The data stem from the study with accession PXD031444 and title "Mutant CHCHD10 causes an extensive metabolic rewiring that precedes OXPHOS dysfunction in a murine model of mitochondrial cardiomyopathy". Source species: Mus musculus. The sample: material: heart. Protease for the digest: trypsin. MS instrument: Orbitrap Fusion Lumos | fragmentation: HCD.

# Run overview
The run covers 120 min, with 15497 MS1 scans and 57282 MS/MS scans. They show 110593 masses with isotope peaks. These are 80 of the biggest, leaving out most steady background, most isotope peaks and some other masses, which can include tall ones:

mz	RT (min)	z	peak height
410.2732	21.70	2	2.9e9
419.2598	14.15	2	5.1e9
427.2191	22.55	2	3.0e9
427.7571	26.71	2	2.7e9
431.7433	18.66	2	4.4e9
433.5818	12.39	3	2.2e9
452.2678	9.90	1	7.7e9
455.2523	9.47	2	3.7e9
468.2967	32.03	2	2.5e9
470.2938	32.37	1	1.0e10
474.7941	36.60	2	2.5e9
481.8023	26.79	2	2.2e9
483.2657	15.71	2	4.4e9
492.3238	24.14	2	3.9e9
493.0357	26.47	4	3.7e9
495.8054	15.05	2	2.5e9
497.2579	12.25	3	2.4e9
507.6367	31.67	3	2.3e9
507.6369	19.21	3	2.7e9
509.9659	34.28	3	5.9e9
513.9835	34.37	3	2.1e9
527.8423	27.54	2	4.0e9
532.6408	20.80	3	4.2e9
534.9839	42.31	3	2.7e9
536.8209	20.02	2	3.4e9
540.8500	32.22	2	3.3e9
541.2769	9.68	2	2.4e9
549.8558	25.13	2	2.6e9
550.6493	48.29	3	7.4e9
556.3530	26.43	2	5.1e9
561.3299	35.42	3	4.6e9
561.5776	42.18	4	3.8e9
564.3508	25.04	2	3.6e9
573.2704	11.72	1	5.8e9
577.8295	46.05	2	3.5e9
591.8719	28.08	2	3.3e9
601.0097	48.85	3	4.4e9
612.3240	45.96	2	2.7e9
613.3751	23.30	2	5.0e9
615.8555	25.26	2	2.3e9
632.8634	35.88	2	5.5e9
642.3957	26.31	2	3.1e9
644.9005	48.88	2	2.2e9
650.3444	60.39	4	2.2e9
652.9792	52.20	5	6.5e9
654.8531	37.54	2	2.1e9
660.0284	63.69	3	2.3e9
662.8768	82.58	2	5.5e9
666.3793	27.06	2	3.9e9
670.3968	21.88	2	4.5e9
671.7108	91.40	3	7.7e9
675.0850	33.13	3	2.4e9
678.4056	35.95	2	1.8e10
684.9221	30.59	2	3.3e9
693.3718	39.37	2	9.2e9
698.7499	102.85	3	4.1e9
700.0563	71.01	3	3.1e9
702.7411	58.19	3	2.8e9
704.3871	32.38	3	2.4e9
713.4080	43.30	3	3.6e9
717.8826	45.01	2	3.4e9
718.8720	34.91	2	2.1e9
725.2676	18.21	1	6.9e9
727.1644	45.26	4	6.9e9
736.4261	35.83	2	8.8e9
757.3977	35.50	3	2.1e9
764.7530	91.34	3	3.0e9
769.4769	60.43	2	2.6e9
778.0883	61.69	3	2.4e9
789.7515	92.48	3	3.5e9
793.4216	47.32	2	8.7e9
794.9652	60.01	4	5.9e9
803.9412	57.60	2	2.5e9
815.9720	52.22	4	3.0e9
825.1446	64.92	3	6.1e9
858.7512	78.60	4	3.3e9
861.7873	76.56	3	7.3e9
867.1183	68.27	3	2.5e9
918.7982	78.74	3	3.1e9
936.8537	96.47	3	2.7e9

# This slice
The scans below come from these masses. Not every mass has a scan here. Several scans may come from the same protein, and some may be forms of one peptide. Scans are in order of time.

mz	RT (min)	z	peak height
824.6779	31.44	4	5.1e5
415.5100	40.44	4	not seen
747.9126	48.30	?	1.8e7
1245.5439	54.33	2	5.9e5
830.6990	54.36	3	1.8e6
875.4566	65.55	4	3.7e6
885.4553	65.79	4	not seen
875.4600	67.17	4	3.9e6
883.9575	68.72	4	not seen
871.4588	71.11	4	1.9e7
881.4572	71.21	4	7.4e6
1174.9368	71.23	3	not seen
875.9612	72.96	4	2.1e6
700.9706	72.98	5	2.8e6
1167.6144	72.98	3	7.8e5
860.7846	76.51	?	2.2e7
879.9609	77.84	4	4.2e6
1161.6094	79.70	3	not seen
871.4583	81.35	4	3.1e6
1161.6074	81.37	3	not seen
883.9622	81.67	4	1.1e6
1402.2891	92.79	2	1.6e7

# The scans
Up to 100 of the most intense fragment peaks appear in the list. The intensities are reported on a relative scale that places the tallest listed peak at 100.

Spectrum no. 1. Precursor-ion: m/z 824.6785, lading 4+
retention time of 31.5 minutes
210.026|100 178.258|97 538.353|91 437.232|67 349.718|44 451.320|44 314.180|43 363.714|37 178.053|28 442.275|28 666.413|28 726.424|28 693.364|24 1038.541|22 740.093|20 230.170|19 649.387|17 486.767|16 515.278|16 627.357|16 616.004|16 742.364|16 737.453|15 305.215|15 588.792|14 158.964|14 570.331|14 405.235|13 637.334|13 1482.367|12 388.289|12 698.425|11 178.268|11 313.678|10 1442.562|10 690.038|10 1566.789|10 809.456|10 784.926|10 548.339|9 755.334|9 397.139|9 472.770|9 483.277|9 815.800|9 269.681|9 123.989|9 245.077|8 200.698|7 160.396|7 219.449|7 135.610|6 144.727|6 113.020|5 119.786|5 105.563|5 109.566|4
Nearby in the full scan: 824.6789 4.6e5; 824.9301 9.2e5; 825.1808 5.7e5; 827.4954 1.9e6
Sequence: (tmtpro)-HQGVM(ox)VGM(ox)GQK(tmtpro)DSYVGDEAQSK(tmtpro) (confidence 99%)
Fragment annotation: 451.320 = y1, 538.353 = y2, 269.681 = y2 2+, 666.413 = y3, 737.453 = y4, 1038.541 = y7, 442.275 = b1, 570.331 = b2, 627.357 = b3, 314.180 = b3 2+, 726.424 = b4, 363.714 = b4 2+, 437.232 = b5 2+, 486.767 = b6 2+, 515.278 = b7 2+, 588.792 = b8 2+, 649.387 = y3-NH3, 809.456 = b5-CH4SO, 698.425 = a4, 245.077 = DE internal, 548.339 = K(tmtpro)D internal, 305.215 = whole tag

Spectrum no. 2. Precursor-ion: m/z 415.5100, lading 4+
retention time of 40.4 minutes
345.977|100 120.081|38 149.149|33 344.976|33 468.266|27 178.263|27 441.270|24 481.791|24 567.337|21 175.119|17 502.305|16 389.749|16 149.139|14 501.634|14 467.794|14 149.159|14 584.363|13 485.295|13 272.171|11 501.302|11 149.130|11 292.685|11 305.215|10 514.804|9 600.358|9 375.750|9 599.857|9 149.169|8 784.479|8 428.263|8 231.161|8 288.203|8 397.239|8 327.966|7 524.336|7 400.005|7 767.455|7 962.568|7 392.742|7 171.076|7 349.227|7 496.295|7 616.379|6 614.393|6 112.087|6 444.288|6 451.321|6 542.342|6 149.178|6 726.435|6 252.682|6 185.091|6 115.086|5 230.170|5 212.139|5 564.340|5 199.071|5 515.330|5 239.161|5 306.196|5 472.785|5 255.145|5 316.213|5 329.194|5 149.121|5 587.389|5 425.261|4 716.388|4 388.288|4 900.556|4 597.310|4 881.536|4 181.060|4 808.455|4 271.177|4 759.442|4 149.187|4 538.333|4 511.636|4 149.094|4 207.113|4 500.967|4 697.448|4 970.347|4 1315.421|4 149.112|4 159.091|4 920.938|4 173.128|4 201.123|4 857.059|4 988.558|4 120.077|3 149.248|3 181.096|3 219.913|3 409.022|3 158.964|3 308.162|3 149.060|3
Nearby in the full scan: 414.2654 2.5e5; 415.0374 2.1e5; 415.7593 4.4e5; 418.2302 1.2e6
Sequence: (tmtpro)-RAVFPSIVGRPR (confidence 99%)
Fragment annotation: 175.119 = y1, 272.171 = y2, 485.295 = y4, 584.363 = y5, 292.685 = y5 2+, 697.448 = y6, 349.227 = y6 2+, 784.479 = y7, 392.742 = y7 2+, 881.536 = y8, 441.270 = y8 2+, 514.804 = y9 2+, 564.340 = y10 2+, 599.857 = y11 2+, 231.161 = b1 2+, 316.213 = b3 2+, 389.749 = b4 2+, 962.568 = b6, 481.791 = b6 2+, 538.333 = b7 2+, 616.379 = b9 2+, 255.145 = y2-NH3, 468.266 = y4-NH3, 567.337 = y5-NH3, 767.455 = y7-NH3, 515.330 = b2-NH3, 614.393 = b3-NH3, 472.785 = b6-H2O 2+, 112.087 = imm(R-NH3), 120.081 = imm(F), 305.215 = whole tag, 600.358 = y11 2+ M+1

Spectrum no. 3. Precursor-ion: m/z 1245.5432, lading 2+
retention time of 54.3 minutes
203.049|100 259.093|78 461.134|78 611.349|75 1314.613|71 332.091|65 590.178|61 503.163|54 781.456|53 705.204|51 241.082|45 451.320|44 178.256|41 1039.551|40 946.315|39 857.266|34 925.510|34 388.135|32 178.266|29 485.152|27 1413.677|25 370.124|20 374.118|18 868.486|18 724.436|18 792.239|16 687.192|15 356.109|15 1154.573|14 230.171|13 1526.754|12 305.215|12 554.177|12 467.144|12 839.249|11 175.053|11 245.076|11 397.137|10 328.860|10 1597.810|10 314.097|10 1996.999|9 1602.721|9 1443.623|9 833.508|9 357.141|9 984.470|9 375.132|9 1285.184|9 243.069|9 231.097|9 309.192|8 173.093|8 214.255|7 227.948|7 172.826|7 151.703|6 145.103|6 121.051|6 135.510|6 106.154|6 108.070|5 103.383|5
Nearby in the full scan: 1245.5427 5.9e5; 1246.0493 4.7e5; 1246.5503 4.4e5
Sequence: (ac)-C(cam)EEEDSTALVC(cam)DNGSGLC(cam)K(tmtpro) (confidence 99%)
Fragment annotation: 451.320 = y1, 611.349 = y2, 724.436 = y3, 781.456 = y4, 868.486 = y5, 925.510 = y6, 1039.551 = y7, 1154.573 = y8, 1314.613 = y9, 1413.677 = y10, 1526.754 = y11, 1597.810 = y12, 203.049 = b1, 332.091 = b2, 461.134 = b3, 590.178 = b4, 705.204 = b5, 792.239 = b6, 687.192 = b5-H2O, 946.315 = b8-H2O, 175.053 = a1, 173.093 = TA internal, 231.097 = EE-CO internal, 241.082 = EE-H2O internal, 245.076 = ED internal, 259.093 = EE internal, 356.109 = EED-H2O internal, 370.124 = EEE-H2O internal, 374.118 = EED internal, 375.132 = VC(cam)D internal, 388.135 = EEE internal, 503.163 = EEED internal, 305.215 = whole tag

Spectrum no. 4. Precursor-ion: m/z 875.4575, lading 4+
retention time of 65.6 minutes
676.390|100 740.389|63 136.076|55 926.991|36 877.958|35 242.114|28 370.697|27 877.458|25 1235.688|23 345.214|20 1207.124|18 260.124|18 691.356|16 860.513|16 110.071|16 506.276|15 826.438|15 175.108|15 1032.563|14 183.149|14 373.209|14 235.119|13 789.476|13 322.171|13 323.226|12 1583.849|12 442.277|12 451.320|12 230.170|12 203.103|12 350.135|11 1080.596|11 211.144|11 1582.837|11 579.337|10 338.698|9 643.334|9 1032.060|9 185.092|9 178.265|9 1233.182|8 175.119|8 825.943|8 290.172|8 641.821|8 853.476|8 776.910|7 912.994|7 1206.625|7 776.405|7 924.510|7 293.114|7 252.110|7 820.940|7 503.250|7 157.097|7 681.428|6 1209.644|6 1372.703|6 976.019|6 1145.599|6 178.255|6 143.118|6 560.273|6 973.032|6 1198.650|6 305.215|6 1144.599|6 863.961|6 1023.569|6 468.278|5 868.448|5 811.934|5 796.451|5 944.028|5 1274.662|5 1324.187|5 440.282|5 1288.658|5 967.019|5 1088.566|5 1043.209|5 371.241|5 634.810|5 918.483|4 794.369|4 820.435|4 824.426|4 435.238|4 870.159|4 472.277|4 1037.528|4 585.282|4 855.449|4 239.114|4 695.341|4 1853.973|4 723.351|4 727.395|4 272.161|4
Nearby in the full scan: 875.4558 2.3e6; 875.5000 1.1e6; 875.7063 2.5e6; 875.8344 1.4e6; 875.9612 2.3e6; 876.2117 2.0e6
Sequence: (tmtpro)-TTGIVLD(-h2o)SGDGVTHNVPIYEGYALPHAIM(ox)R (confidence 5%); alternatively (tmtpro)-TTGIVLDSGD(-h2o)GVTHNVPIYEGYALPHAIM(ox)R (confidence 5%); alternatively (tmtpro)-T(-h2o)TGIVLDSGDGVTHNVPIYEGYALPHAIM(ox)R (confidence 5%); alternatively (tmtpro)-TT(-h2o)GIVLDSGDGVTHNVPIYEGYALPHAIM(ox)R (confidence 5%); alternatively something unlisted (confidence 80%)
Fragment annotation under the best match: 175.119 = y1, 435.238 = y3, 506.276 = y4, 643.334 = y5, 322.171 = y5 2+, 740.389 = y6, 370.697 = y6 2+, 853.476 = y7, 924.510 = y8, 1144.599 = y10, 820.435 = b14 2+, 877.458 = b15 2+, 926.991 = b16 2+, 1032.060 = b18 2+, 1206.625 = b21 2+, 371.241 = y3-CH4SO, 442.277 = y4-CH4SO, 579.337 = y5-CH4SO, 290.172 = y5-CH4SO 2+, 676.390 = y6-CH4SO, 338.698 = y6-CH4SO 2+, 789.476 = y7-CH4SO, 860.513 = y8-CH4SO, 1023.569 = y9-CH4SO, 1080.596 = y10-CH4SO, 1209.644 = y11-CH4SO, 1372.703 = y12-CH4SO, 1582.837 = y14-CH4SO, 868.448 = b15-H2O 2+, 918.483 = b16-NH3 2+, 272.161 = TGI internal, 350.135 = YEG internal, 503.250 = PIYE internal, 560.273 = PIYEG internal, 110.071 = imm(H), 136.076 = imm(Y), 305.215 = whole tag, 820.940 = b14 2+ M+1, 877.958 = b15 2+ M+1, 1032.563 = b18 2+ M+1, 1145.599 = y10 M+1, 1207.124 = b21 2+ M+1, 1583.849 = y14-CH4SO M+1

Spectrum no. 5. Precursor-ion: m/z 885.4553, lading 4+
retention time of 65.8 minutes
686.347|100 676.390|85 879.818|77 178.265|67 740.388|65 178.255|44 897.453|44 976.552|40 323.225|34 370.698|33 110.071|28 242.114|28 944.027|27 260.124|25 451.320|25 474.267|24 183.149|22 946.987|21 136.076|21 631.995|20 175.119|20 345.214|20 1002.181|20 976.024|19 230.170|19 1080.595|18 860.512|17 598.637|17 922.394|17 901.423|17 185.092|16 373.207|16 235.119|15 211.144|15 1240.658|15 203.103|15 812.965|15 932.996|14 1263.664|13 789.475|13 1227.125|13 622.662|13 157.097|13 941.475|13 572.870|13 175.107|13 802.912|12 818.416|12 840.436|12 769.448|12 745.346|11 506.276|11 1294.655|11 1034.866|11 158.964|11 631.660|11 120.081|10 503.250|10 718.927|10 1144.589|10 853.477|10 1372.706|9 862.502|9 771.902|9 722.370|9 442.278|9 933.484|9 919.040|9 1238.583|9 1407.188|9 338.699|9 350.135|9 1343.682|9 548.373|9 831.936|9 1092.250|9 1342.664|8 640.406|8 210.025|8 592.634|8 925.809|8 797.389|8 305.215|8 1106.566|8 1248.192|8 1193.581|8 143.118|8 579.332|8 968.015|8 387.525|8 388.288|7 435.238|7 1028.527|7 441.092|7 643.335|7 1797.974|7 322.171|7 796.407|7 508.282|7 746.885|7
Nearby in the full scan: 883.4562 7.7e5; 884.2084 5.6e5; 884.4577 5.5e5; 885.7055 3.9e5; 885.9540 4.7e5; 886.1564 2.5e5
Sequence: (tmtpro)-TTGIVLDSGDGVTHNVPIYEGYALPHAIM(ox)R, carrying a sodium ion in place of a proton (+21.982 Da) at an undetermined site (confidence 40%); alternatively something unlisted (confidence 60%)
Fragment annotation: 175.119 = y1, 435.238 = y3, 506.276 = y4, 643.335 = y5, 322.171 = y5 2+, 740.388 = y6, 370.698 = y6 2+, 853.477 = y7, 1144.589 = y10, 840.436 = b14 2+, 897.453 = b15 2+, 946.987 = b16 2+, 442.278 = y4-CH4SO, 676.390 = y6-CH4SO, 338.699 = y6-CH4SO 2+, 789.475 = y7-CH4SO, 860.512 = y8-CH4SO, 1080.595 = y10-CH4SO, 1372.706 = y12-CH4SO, 110.071 = imm(H), 136.076 = imm(Y), 305.215 = whole tag

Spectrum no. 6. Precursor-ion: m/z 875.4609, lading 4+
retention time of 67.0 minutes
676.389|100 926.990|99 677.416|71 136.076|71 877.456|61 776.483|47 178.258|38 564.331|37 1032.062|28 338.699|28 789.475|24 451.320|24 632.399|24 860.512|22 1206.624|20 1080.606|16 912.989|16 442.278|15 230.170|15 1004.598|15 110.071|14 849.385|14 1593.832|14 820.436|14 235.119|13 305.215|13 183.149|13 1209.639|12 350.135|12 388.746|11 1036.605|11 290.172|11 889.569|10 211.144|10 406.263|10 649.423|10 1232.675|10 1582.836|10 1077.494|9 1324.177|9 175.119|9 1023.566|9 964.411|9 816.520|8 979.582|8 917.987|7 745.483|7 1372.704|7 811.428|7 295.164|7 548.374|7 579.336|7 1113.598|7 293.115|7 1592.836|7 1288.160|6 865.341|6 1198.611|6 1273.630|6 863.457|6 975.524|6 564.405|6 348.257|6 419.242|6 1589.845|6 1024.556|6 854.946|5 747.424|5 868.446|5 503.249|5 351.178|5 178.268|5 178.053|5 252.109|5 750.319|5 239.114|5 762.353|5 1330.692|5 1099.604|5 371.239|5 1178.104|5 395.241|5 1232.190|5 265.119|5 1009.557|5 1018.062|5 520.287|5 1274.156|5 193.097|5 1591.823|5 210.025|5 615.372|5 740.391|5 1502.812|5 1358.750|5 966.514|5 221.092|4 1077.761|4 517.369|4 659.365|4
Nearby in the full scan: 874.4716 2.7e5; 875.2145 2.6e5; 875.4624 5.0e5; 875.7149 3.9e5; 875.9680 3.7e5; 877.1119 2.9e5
Sequence: (tmtpro)-TTGIVLDSGD(-h2o)GVTHNVPIYEGYALPHAIM(ox)R (confidence 30%); alternatively (tmtpro)-TTGIVLDSGDGVT(-h2o)HNVPIYEGYALPHAIM(ox)R (confidence 30%); alternatively (tmtpro)-TTGIVLDS(-h2o)GDGVTHNVPIYEGYALPHAIM(ox)R (confidence 15%); alternatively (tmtpro)-TTGIVLDS(-h2o)GDGVTHNVPIYEGYALPH(ox)AIMR (confidence 5%); alternatively something unlisted (confidence 20%)
Fragment annotation under the best match: 175.119 = y1, 740.391 = y6, 1273.630 = y11, 406.263 = b1, 564.331 = b3, 677.416 = b4, 776.483 = b5, 889.569 = b6, 1004.598 = b7, 1502.812 = b13, 820.436 = b14 2+, 877.456 = b15 2+, 926.990 = b16 2+, 975.524 = b17 2+, 1032.062 = b18 2+, 1113.598 = b19 2+, 1178.104 = b20 2+, 1206.624 = b21 2+, 1288.160 = b22 2+, 371.239 = y3-CH4SO, 442.278 = y4-CH4SO, 579.336 = y5-CH4SO, 676.389 = y6-CH4SO, 789.475 = y7-CH4SO, 860.512 = y8-CH4SO, 1209.639 = y11-CH4SO, 1372.704 = y12-CH4SO, 1582.836 = y14-CH4SO, 811.428 = b14-H2O 2+, 868.446 = b15-H2O 2+, 917.987 = b16-H2O 2+, 966.514 = b17-H2O 2+, 649.423 = a4, 183.149 = PI-CO internal, 193.097 = GY-CO internal, 211.144 = PI internal, 221.092 = GY internal, 235.119 = PH internal, 239.114 = TH internal, 252.109 = HN internal, 265.119 = YE-CO internal, 293.115 = YE internal, 350.135 = YEG internal, 351.178 = HNV internal, 419.242 = ALPH internal, 503.249 = PIYE internal, 110.071 = imm(H), 136.076 = imm(Y), 305.215 = whole tag

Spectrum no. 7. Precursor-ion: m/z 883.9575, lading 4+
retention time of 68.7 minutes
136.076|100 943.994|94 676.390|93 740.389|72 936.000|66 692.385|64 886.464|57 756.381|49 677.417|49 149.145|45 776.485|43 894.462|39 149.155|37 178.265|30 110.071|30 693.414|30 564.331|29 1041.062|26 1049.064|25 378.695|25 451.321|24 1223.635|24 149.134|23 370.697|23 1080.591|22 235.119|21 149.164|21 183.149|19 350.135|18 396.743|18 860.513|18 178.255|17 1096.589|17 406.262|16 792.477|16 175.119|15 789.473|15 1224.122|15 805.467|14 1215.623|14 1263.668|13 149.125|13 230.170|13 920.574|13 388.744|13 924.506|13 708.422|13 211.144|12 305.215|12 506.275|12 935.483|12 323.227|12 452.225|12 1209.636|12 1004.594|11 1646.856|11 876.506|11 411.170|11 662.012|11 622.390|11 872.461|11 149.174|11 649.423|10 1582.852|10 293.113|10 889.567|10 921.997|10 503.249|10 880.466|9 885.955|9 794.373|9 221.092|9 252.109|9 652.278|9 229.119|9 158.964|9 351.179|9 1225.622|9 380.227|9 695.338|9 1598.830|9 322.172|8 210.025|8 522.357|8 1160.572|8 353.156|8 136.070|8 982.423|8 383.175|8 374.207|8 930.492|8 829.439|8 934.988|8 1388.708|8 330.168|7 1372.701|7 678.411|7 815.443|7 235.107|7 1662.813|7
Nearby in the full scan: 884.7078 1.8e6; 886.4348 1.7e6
Sequence: no peptide assigned

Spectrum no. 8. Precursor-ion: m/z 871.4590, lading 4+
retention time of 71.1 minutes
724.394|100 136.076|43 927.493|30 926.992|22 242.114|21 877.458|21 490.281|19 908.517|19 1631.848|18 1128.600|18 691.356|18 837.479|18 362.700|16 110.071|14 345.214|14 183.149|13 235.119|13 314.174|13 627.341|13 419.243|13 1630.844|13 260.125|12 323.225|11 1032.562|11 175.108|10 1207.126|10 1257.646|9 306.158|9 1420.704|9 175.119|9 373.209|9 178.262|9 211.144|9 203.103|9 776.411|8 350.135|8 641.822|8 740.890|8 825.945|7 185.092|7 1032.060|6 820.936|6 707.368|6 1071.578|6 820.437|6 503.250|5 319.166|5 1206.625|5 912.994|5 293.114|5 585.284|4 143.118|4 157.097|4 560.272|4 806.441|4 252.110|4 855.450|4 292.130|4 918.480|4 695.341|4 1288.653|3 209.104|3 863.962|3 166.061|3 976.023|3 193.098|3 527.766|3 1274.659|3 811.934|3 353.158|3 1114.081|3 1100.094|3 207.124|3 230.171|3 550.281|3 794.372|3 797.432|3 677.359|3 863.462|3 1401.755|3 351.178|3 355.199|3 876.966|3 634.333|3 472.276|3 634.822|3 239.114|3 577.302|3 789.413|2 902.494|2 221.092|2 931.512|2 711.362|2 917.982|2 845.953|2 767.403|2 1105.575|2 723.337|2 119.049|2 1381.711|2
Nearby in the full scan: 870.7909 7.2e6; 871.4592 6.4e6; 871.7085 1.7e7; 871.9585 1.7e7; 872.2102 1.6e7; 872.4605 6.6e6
Sequence: (tmtpro)-TTGIVLD(-h2o)SGDGVTHNVPIYEGYALPHAIMR (confidence 20%); alternatively (tmtpro)-TTGIVLDSGD(-h2o)GVTHNVPIYEGYALPHAIMR (confidence 20%); alternatively (tmtpro)-T(-h2o)TGIVLDSGDGVTHNVPIYEGYALPHAIMR (confidence 15%); alternatively (tmtpro)-TT(-h2o)GIVLDSGDGVTHNVPIYEGYALPHAIMR (confidence 15%); alternatively something unlisted (confidence 30%)
Fragment annotation under the best match: 175.119 = y1, 306.158 = y2, 419.243 = y3, 490.281 = y4, 627.341 = y5, 314.174 = y5 2+, 724.394 = y6, 362.700 = y6 2+, 837.479 = y7, 908.517 = y8, 1071.578 = y9, 1128.600 = y10, 1257.646 = y11, 1420.704 = y12, 767.403 = y13 2+, 1630.844 = y14, 1401.755 = b12, 820.437 = b14 2+, 877.458 = b15 2+, 926.992 = b16 2+, 1032.060 = b18 2+, 1206.625 = b21 2+, 707.368 = y6-NH3, 917.982 = b16-H2O 2+, 918.480 = b16-NH3 2+, 157.097 = GV internal, 183.149 = PI-CO internal, 193.098 = GY-CO internal, 207.124 = PH-CO internal, 209.104 = HA internal, 211.144 = PI internal, 221.092 = GY internal, 235.119 = PH internal, 239.114 = TH internal, 252.110 = HN internal, 292.130 = GYA internal, 293.114 = YE internal, 350.135 = YEG internal, 351.178 = HNV internal, 353.158 = THN internal, 503.250 = PIYE internal, 550.281 = PHAIM internal, 560.272 = PIYEG internal, 723.337 = PIYEGY internal, 110.071 = imm(H), 136.076 = imm(Y), 820.936 = b14 2+ M+1, 927.493 = b16 2+ M+1, 1032.562 = b18 2+ M+1, 1207.126 = b21 2+ M+1, 1631.848 = y14 M+1

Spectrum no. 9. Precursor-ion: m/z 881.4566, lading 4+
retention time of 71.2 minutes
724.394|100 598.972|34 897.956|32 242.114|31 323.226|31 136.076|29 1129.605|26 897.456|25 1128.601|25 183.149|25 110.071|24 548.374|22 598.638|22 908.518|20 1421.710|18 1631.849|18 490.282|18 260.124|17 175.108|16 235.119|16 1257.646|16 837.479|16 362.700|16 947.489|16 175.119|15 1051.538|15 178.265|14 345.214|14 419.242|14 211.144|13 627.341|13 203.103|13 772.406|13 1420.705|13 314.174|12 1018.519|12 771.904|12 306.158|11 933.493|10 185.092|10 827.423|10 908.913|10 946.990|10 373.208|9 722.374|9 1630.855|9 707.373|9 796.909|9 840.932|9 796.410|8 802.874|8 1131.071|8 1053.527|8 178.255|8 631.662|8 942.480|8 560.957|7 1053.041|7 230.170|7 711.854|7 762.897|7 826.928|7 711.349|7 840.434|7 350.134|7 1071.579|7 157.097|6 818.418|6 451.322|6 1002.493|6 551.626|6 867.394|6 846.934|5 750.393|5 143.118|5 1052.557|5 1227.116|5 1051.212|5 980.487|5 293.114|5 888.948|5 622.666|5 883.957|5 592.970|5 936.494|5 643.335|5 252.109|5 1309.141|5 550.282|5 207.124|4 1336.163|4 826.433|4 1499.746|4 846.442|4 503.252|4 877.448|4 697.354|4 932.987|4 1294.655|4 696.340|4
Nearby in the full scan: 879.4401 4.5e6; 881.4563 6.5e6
Sequence: (tmtpro)-TTGIVLDSGDGVTHNVPIYEGYALPHAIMR with a sodium ion in place of a proton (+21.982 Da) (unlocalised) (confidence 90%)
Fragment annotation: 175.119 = y1, 306.158 = y2, 419.242 = y3, 490.282 = y4, 627.341 = y5, 314.174 = y5 2+, 724.394 = y6, 362.700 = y6 2+, 837.479 = y7, 908.518 = y8, 1071.579 = y9, 1128.601 = y10, 1257.646 = y11, 1420.705 = y12, 1630.855 = y14, 840.434 = b14 2+, 897.456 = b15 2+, 946.990 = b16 2+, 707.373 = y6-NH3, 1499.746 = y28-H2O 2+, 888.948 = b15-NH3 2+, 350.134 = YEG internal, 503.252 = PIYE internal, 550.282 = PHAIM internal, 110.071 = imm(H), 136.076 = imm(Y), 840.932 = b14 2+ M+1, 897.956 = b15 2+ M+1, 947.489 = b16 2+ M+1, 1129.605 = y10 M+1, 1421.710 = y12 M+1, 1631.849 = y14 M+1

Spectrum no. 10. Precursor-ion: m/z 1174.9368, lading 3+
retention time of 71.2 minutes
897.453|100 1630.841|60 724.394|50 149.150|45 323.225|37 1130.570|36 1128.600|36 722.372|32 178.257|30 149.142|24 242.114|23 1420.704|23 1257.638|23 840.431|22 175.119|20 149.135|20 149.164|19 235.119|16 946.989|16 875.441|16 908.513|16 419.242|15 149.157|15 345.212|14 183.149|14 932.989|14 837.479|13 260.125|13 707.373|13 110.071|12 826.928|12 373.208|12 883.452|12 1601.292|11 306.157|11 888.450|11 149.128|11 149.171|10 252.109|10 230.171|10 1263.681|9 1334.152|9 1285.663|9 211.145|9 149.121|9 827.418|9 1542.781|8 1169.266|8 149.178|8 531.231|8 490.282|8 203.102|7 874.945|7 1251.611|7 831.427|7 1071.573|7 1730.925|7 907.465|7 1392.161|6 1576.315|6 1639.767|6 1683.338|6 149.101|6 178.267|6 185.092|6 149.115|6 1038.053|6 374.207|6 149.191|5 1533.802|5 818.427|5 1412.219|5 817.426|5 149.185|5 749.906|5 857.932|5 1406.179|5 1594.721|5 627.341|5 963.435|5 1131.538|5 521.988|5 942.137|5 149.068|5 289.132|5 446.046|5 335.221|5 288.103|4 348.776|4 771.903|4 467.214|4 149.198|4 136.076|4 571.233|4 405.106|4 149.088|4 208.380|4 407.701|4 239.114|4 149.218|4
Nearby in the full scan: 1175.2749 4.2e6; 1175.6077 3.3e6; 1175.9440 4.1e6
Same neutral mass as scan 9, in a different charge state and at about the same time. Shared peaks include scan 9's y6, y7, y8, y9, y10, y11, y12 and y14.
Sequence: (tmtpro)-TTGIVLDSGDGVTHNVPIYEGYALPHAIMR and a sodium ion in place of a proton (+21.982 Da), position not fixed by the fragments (confidence 90%)
Fragment annotation: 175.119 = y1, 306.157 = y2, 419.242 = y3, 490.282 = y4, 627.341 = y5, 724.394 = y6, 837.479 = y7, 908.513 = y8, 1071.573 = y9, 1128.600 = y10, 1257.638 = y11, 1420.704 = y12, 1533.802 = y13, 1630.841 = y14, 1285.663 = b10, 1542.781 = b13, 840.431 = b14 2+, 897.453 = b15 2+, 946.989 = b16 2+, 289.132 = y2-NH3, 707.373 = y6-NH3, 831.427 = b14-H2O 2+, 888.450 = b15-H2O 2+, 1169.266 = prec-NH3 3+, 183.149 = PI-CO internal, 211.145 = PI internal, 235.119 = PH internal, 239.114 = TH internal, 252.109 = HN internal, 374.207 = PIY internal, 110.071 = imm(H), 136.076 = imm(Y)

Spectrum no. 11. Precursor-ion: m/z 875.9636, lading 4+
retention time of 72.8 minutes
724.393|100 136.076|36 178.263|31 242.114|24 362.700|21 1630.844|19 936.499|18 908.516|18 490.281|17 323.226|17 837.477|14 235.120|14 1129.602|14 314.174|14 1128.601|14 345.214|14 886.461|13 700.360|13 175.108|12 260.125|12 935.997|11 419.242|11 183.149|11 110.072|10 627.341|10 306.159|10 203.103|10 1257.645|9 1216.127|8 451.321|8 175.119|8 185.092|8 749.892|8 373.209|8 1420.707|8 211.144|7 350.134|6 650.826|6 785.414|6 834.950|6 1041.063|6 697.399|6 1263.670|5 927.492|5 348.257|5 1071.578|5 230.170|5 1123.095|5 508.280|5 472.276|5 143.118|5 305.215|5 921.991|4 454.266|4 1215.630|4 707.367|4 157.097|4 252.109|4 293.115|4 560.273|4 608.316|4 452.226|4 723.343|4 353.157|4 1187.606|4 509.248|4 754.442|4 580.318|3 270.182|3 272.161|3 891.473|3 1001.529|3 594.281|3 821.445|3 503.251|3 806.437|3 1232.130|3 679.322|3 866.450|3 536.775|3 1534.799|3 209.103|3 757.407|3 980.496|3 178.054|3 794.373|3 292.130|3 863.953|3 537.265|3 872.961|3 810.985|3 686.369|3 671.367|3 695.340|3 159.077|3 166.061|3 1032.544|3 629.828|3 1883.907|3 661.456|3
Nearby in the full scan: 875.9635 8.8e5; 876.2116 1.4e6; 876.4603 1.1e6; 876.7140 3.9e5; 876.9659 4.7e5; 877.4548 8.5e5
Against scan 10, this peptide measures about 21.96 Da lighter. The peaks in common include that scan's y6, y7, y8, y9, y10, y11, y12 and y14. Moved by the same mass, divided by the ion's charge: that scan's b15 2+ to 886.461, b16 2+ to 935.997.
Sequence: (tmtpro)-TTGIVLDSGDGVTHNVPIYEGYALPHAIMR (confidence 99%)
Fragment annotation: 175.119 = y1, 306.159 = y2, 419.242 = y3, 490.281 = y4, 627.341 = y5, 314.174 = y5 2+, 724.393 = y6, 362.700 = y6 2+, 837.477 = y7, 908.516 = y8, 1071.578 = y9, 1128.601 = y10, 1257.645 = y11, 1420.707 = y12, 1630.844 = y14, 1263.670 = b10, 886.461 = b15 2+, 935.997 = b16 2+, 1041.063 = b18 2+, 1215.630 = b21 2+, 707.367 = y6-NH3, 927.492 = b16-NH3 2+, 157.097 = GV internal, 159.077 = TG internal, 183.149 = PI-CO internal, 209.103 = HA internal, 211.144 = PI internal, 235.120 = PH internal, 252.109 = HN internal, 270.182 = GIV internal, 272.161 = TGI internal, 292.130 = GYA internal, 293.115 = YE internal, 350.134 = YEG internal, 353.157 = THN internal, 452.226 = VTHN internal, 503.251 = PIYE internal, 560.273 = PIYEG internal, 110.072 = imm(H), 136.076 = imm(Y), 305.215 = whole tag, 936.499 = b16 2+ M+1, 1129.602 = y10 M+1, 1216.127 = b21 2+ M+1

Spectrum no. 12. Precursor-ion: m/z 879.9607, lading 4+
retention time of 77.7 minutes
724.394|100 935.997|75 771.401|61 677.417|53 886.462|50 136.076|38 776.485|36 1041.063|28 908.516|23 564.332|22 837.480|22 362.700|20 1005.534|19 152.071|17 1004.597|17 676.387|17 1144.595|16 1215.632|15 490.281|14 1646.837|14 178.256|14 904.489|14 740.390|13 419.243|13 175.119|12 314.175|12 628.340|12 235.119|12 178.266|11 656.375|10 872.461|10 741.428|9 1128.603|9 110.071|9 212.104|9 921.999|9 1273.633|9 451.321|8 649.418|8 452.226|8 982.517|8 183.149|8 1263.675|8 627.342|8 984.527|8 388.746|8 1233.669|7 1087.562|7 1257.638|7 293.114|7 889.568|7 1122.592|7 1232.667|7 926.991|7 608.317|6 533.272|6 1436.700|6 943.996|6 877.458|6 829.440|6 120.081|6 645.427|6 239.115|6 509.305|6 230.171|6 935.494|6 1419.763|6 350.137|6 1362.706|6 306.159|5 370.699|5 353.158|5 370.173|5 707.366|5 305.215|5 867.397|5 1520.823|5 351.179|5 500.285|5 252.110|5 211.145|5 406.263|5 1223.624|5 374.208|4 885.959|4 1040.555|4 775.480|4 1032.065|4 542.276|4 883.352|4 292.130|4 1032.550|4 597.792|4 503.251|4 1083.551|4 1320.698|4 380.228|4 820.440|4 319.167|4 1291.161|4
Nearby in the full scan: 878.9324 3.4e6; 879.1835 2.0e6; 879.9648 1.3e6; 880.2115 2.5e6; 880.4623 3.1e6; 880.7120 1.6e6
Against scan 11, this peptide measures about 15.99 Da heavier. Recurring here: that scan's y5, y5 2+, y6, y6 2+, y7, y8, y10 and y11. Moved by the same mass, divided by the ion's charge: that scan's b21 2+ to 1223.624, y14 to 1646.837.
Sequence: (tmtpro)-TTGIVLDSGDGVTHNVP(ox)IYEGYALPHAIMR (confidence 95%)
Fragment annotation: 175.119 = y1, 306.159 = y2, 419.243 = y3, 490.281 = y4, 627.342 = y5, 314.175 = y5 2+, 724.394 = y6, 362.700 = y6 2+, 837.480 = y7, 908.516 = y8, 1128.603 = y10, 1257.638 = y11, 1646.837 = y14, 406.263 = b1, 564.332 = b3, 677.417 = b4, 776.485 = b5, 889.568 = b6, 1004.597 = b7, 1263.675 = b10, 1320.698 = b11, 1419.763 = b12, 1520.823 = b13, 829.440 = b14 2+, 886.462 = b15 2+, 935.997 = b16 2+, 1223.624 = b21 2+, 707.366 = y6-NH3, 877.458 = b15-H2O 2+, 926.991 = b16-H2O 2+, 1040.555 = b18-NH3 2+, 649.418 = a4, 183.149 = LP-CO internal, 211.145 = LP internal, 235.119 = PH internal, 239.115 = TH internal, 252.110 = HN internal, 292.130 = GYA internal, 293.114 = YE internal, 350.137 = YEG internal, 351.179 = HNV internal, 353.158 = THN internal, 452.226 = VTHN internal, 110.071 = imm(H), 136.076 = imm(Y), 305.215 = whole tag

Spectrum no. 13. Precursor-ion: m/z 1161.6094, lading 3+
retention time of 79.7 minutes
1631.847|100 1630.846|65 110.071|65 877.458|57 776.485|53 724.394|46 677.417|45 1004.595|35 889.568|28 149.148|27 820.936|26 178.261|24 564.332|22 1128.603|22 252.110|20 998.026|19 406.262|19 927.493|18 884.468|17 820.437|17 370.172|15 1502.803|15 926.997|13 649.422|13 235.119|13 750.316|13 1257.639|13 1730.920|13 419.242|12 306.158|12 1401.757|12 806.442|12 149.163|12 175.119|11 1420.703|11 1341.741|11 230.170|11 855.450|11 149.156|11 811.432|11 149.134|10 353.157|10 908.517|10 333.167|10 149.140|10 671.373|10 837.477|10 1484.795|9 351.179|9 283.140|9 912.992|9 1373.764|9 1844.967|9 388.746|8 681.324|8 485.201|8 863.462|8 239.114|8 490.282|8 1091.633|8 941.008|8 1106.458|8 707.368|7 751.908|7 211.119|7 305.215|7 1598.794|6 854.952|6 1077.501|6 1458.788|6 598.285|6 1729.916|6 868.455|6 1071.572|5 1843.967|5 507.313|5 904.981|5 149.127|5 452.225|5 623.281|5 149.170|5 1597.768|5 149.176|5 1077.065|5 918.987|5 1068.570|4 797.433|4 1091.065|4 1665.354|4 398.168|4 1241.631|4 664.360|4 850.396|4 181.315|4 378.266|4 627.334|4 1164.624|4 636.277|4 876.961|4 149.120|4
Against scan 11, the neutral mass is about 18.02 Da lighter. Shared peaks include scan 11's y6, y7, y8, y9, y10, y11, y12 and y14. Moved by the same mass, divided by the ion's charge: that scan's b15 2+ to 877.458, b16 2+ to 926.997.
Sequence: (tmtpro)-TTGIVLDSGD(-h2o)GVTHNVPIYEGYALPHAIMR (confidence 80%); alternatively something unlisted (confidence 20%)
Fragment annotation: 175.119 = y1, 306.158 = y2, 419.242 = y3, 490.282 = y4, 627.334 = y5, 724.394 = y6, 837.477 = y7, 908.517 = y8, 1071.572 = y9, 1128.603 = y10, 1257.639 = y11, 1420.703 = y12, 1630.846 = y14, 1729.916 = y15, 1843.967 = y16, 1091.065 = y19 2+, 406.262 = b1, 507.313 = b2, 564.332 = b3, 677.417 = b4, 776.485 = b5, 889.568 = b6, 1004.595 = b7, 1091.633 = b8, 1401.757 = b12, 1502.803 = b13, 820.437 = b14 2+, 877.458 = b15 2+, 926.997 = b16 2+, 707.368 = y6-NH3, 1484.795 = b13-H2O, 811.432 = b14-H2O 2+, 868.455 = b15-H2O 2+, 378.266 = a1, 649.422 = a4, 1373.764 = a12, 211.119 = TH-CO internal, 235.119 = PH internal, 239.114 = TH internal, 252.110 = HN internal, 351.179 = HNV internal, 353.157 = THN internal, 452.225 = VTHN internal, 110.071 = imm(H), 305.215 = whole tag, 820.936 = b14 2+ M+1, 927.493 = b16 2+ M+1, 1631.847 = y14 M+1, 1844.967 = y16 M+1

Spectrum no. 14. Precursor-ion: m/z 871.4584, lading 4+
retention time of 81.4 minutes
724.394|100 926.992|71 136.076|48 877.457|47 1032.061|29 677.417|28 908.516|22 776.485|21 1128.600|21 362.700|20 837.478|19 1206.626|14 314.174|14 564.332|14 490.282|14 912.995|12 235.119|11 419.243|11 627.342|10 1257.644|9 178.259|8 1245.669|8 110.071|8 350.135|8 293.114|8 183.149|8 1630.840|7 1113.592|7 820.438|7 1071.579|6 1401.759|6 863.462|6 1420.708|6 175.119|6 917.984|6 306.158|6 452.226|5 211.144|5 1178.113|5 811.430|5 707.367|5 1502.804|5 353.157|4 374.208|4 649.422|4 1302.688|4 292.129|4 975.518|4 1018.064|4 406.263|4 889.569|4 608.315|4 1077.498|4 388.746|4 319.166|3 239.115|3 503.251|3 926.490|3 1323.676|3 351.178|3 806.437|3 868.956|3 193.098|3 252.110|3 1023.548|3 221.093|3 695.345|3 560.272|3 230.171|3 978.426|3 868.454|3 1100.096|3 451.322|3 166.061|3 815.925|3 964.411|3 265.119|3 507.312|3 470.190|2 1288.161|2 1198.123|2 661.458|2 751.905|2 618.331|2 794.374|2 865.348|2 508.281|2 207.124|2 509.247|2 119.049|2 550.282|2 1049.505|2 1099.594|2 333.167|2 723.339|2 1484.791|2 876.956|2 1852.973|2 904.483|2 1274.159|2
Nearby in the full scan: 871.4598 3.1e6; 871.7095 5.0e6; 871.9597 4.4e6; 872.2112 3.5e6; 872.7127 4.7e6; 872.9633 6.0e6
Sequence: (tmtpro)-TTGIVLD(-h2o)SGDGVTHNVPIYEGYALPHAIMR (confidence 35%); alternatively (tmtpro)-TTGIVLDSGD(-h2o)GVTHNVPIYEGYALPHAIMR (confidence 35%); alternatively (tmtpro)-TTGIVLDS(-h2o)GDGVTHNVPIYEGYALPHAIMR (confidence 15%)
Fragment annotation under the best match: 175.119 = y1, 306.158 = y2, 419.243 = y3, 490.282 = y4, 627.342 = y5, 314.174 = y5 2+, 724.394 = y6, 362.700 = y6 2+, 837.478 = y7, 908.516 = y8, 1071.579 = y9, 1128.600 = y10, 1257.644 = y11, 1420.708 = y12, 1630.840 = y14, 815.925 = y14 2+, 406.263 = b1, 507.312 = b2, 564.332 = b3, 677.417 = b4, 776.485 = b5, 889.569 = b6, 1245.669 = b10, 1302.688 = b11, 1401.759 = b12, 1502.804 = b13, 820.438 = b14 2+, 877.457 = b15 2+, 1852.973 = b16, 926.992 = b16 2+, 975.518 = b17 2+, 1032.061 = b18 2+, 1113.592 = b19 2+, 1178.113 = b20 2+, 1206.626 = b21 2+, 1288.161 = b22 2+, 1323.676 = b23 2+, 707.367 = y6-NH3, 1484.791 = b13-H2O, 811.430 = b14-H2O 2+, 868.454 = b15-H2O 2+, 917.984 = b16-H2O 2+, 1023.548 = b18-NH3 2+, 649.422 = a4, 183.149 = PI-CO internal, 193.098 = GY-CO internal, 207.124 = PH-CO internal, 211.144 = PI internal, 221.093 = GY internal, 235.119 = PH internal, 239.115 = TH internal, 252.110 = HN internal, 265.119 = YE-CO internal, 292.129 = GYA internal, 293.114 = YE internal, 350.135 = YEG internal, 351.178 = HNV internal, 353.157 = THN internal, 374.208 = PIY internal, 452.226 = VTHN internal, 503.251 = PIYE internal, 550.282 = PHAIM internal, 560.272 = PIYEG internal, 723.339 = PIYEGY internal, 110.071 = imm(H), 136.076 = imm(Y), 868.956 = b15-H2O 2+ M+1

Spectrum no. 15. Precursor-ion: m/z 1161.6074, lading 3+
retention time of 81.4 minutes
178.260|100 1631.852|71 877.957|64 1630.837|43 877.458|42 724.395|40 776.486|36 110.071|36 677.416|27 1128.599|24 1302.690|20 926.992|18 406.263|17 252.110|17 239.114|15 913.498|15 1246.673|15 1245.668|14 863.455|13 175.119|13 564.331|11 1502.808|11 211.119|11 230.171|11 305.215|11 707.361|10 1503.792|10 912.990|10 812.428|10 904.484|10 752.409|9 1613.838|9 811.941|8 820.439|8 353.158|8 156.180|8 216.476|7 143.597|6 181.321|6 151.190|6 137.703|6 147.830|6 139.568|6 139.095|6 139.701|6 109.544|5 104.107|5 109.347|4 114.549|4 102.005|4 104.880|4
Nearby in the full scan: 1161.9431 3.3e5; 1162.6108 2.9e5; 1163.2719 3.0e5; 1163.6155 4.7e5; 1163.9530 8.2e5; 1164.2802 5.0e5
Sequence: (tmtpro)-TTGIVLD(-h2o)SGDGVTHNVPIYEGYALPHAIMR (confidence 15%); alternatively (tmtpro)-TTGIVLDSGD(-h2o)GVTHNVPIYEGYALPHAIMR (confidence 15%); alternatively (tmtpro)-TTGIVLDS(-h2o)GDGVTHNVPIYEGYALPHAIMR (confidence 5%); alternatively something unlisted (confidence 65%)
Fragment annotation under the best match: 175.119 = y1, 724.395 = y6, 1128.599 = y10, 1630.837 = y14, 406.263 = b1, 564.331 = b3, 677.416 = b4, 776.486 = b5, 1245.668 = b10, 1302.690 = b11, 1502.808 = b13, 820.439 = b14 2+, 877.458 = b15 2+, 926.992 = b16 2+, 707.361 = y6-NH3, 211.119 = TH-CO internal, 239.114 = TH internal, 252.110 = HN internal, 353.158 = THN internal, 110.071 = imm(H), 305.215 = whole tag, 877.957 = b15 2+ M+1, 1246.673 = b10 M+1, 1631.852 = y14 M+1

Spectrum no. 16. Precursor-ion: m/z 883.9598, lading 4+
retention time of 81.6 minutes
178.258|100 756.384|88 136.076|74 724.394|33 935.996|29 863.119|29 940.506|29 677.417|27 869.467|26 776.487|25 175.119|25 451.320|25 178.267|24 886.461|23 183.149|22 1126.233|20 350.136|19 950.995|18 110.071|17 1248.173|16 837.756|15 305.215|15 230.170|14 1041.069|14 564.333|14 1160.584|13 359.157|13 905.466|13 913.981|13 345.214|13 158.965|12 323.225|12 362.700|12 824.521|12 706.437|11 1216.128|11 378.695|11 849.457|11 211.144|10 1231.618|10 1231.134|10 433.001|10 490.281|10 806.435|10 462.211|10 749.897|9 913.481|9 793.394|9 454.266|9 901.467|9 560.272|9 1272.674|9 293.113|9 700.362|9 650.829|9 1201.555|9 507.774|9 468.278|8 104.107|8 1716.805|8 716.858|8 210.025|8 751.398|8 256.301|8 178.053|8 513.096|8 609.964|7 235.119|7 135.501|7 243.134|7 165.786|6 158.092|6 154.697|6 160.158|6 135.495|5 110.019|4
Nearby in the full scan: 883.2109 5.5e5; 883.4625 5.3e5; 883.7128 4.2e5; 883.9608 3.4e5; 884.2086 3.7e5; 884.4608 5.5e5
Sequence: (tmtpro)-TTGIVLDSGDGVTHNVPIYEGYALP(ox)H(ox)AIMR (confidence 25%); alternatively (tmtpro)-TTGIVLDSGDGVTHNVPIYEGYALPH(ox)AIM(ox)R (confidence 5%); alternatively (tmtpro)-TTGIVLDSGDGVTHNVPIYEGYALP(ox)HAIM(ox)R (confidence 5%); alternatively something unlisted (confidence 65%)
Fragment annotation under the best match: 175.119 = y1, 490.281 = y4, 756.384 = y6, 378.695 = y6 2+, 869.467 = y7, 940.506 = y8, 1160.584 = y10, 564.333 = b3, 677.417 = b4, 776.487 = b5, 886.461 = b15 2+, 935.996 = b16 2+, 1041.069 = b18 2+, 158.092 = y1-NH3, 350.136 = YEG internal, 560.272 = PIYEG internal, 110.071 = imm(H), 136.076 = imm(Y), 305.215 = whole tag

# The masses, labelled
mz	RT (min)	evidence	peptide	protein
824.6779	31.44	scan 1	(tmtpro)-HQGVM(ox)VGM(ox)GQK(tmtpro)DSYVGDEAQSK(tmtpro)	Acta2 (or a close relative)
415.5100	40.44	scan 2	(tmtpro)-RAVFPSIVGRPR	Acta2 (or a close relative)
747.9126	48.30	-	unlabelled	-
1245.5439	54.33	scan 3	(ac)-C(cam)EEEDSTALVC(cam)DNGSGLC(cam)K(tmtpro)	Acta2
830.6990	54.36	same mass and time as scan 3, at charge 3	(ac)-C(cam)EEEDSTALVC(cam)DNGSGLC(cam)K(tmtpro)	Acta2
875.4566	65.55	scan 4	(tmtpro)-TTGIVLD(-h2o)SGDGVTHNVPIYEGYALPHAIM(ox)R (only a guess)	Acta2 (or a close relative), if the peptide is right
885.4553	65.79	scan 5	(tmtpro)-TTGIVLDSGDGVTHNVPIYEGYALPHAIM(ox)R and a sodium ion in place of a proton (+21.982 Da), position not fixed by the fragments (only a guess)	Acta2 (or a close relative), if the peptide is right
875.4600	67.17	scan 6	(tmtpro)-TTGIVLDSGD(-h2o)GVTHNVPIYEGYALPHAIM(ox)R (only a guess)	Acta2 (or a close relative), if the peptide is right
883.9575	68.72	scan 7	unlabelled	-
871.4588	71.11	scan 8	(tmtpro)-TTGIVLD(-h2o)SGDGVTHNVPIYEGYALPHAIMR (only a guess)	Acta2 (or a close relative), if the peptide is right
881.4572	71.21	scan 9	(tmtpro)-TTGIVLDSGDGVTHNVPIYEGYALPHAIMR with a sodium ion in place of a proton (+21.982 Da) (unlocalised)	Acta2 (or a close relative)
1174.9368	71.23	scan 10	(tmtpro)-TTGIVLDSGDGVTHNVPIYEGYALPHAIMR + a sodium ion in place of a proton (+21.982 Da) (site open)	Acta2 (or a close relative)
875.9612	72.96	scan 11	(tmtpro)-TTGIVLDSGDGVTHNVPIYEGYALPHAIMR	Acta2 (or a close relative)
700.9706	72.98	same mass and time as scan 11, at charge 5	(tmtpro)-TTGIVLDSGDGVTHNVPIYEGYALPHAIMR	Acta2 (or a close relative)
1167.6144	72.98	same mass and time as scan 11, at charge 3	(tmtpro)-TTGIVLDSGDGVTHNVPIYEGYALPHAIMR	Acta2 (or a close relative)
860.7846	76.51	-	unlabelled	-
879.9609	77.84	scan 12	(tmtpro)-TTGIVLDSGDGVTHNVP(ox)IYEGYALPHAIMR	Acta2 (or a close relative)
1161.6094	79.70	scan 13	(tmtpro)-TTGIVLDSGD(-h2o)GVTHNVPIYEGYALPHAIMR (uncertain)	Acta2 (or a close relative), if the peptide is right
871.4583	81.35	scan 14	(tmtpro)-TTGIVLD(-h2o)SGDGVTHNVPIYEGYALPHAIMR (site uncertain)	Acta2 (or a close relative)
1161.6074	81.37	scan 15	(tmtpro)-TTGIVLD(-h2o)SGDGVTHNVPIYEGYALPHAIMR (only a guess)	Acta2 (or a close relative), if the peptide is right
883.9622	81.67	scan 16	(tmtpro)-TTGIVLDSGDGVTHNVPIYEGYALP(ox)H(ox)AIMR (only a guess)	Acta2 (or a close relative), if the peptide is right
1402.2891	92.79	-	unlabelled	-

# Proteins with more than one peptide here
- Scans 1, 2, 3, 9, 10, 11, 12 and 14: 4 peptides of Actin, aortic smooth muscle (Acta2, P62737). These scans cover residues 2-20, 30-63 and 150-179 of its 377 residues. 3 of the peptides could also come from a close relative. Scans 4, 5, 6, 8, 13, 15 and 16 may belong here too.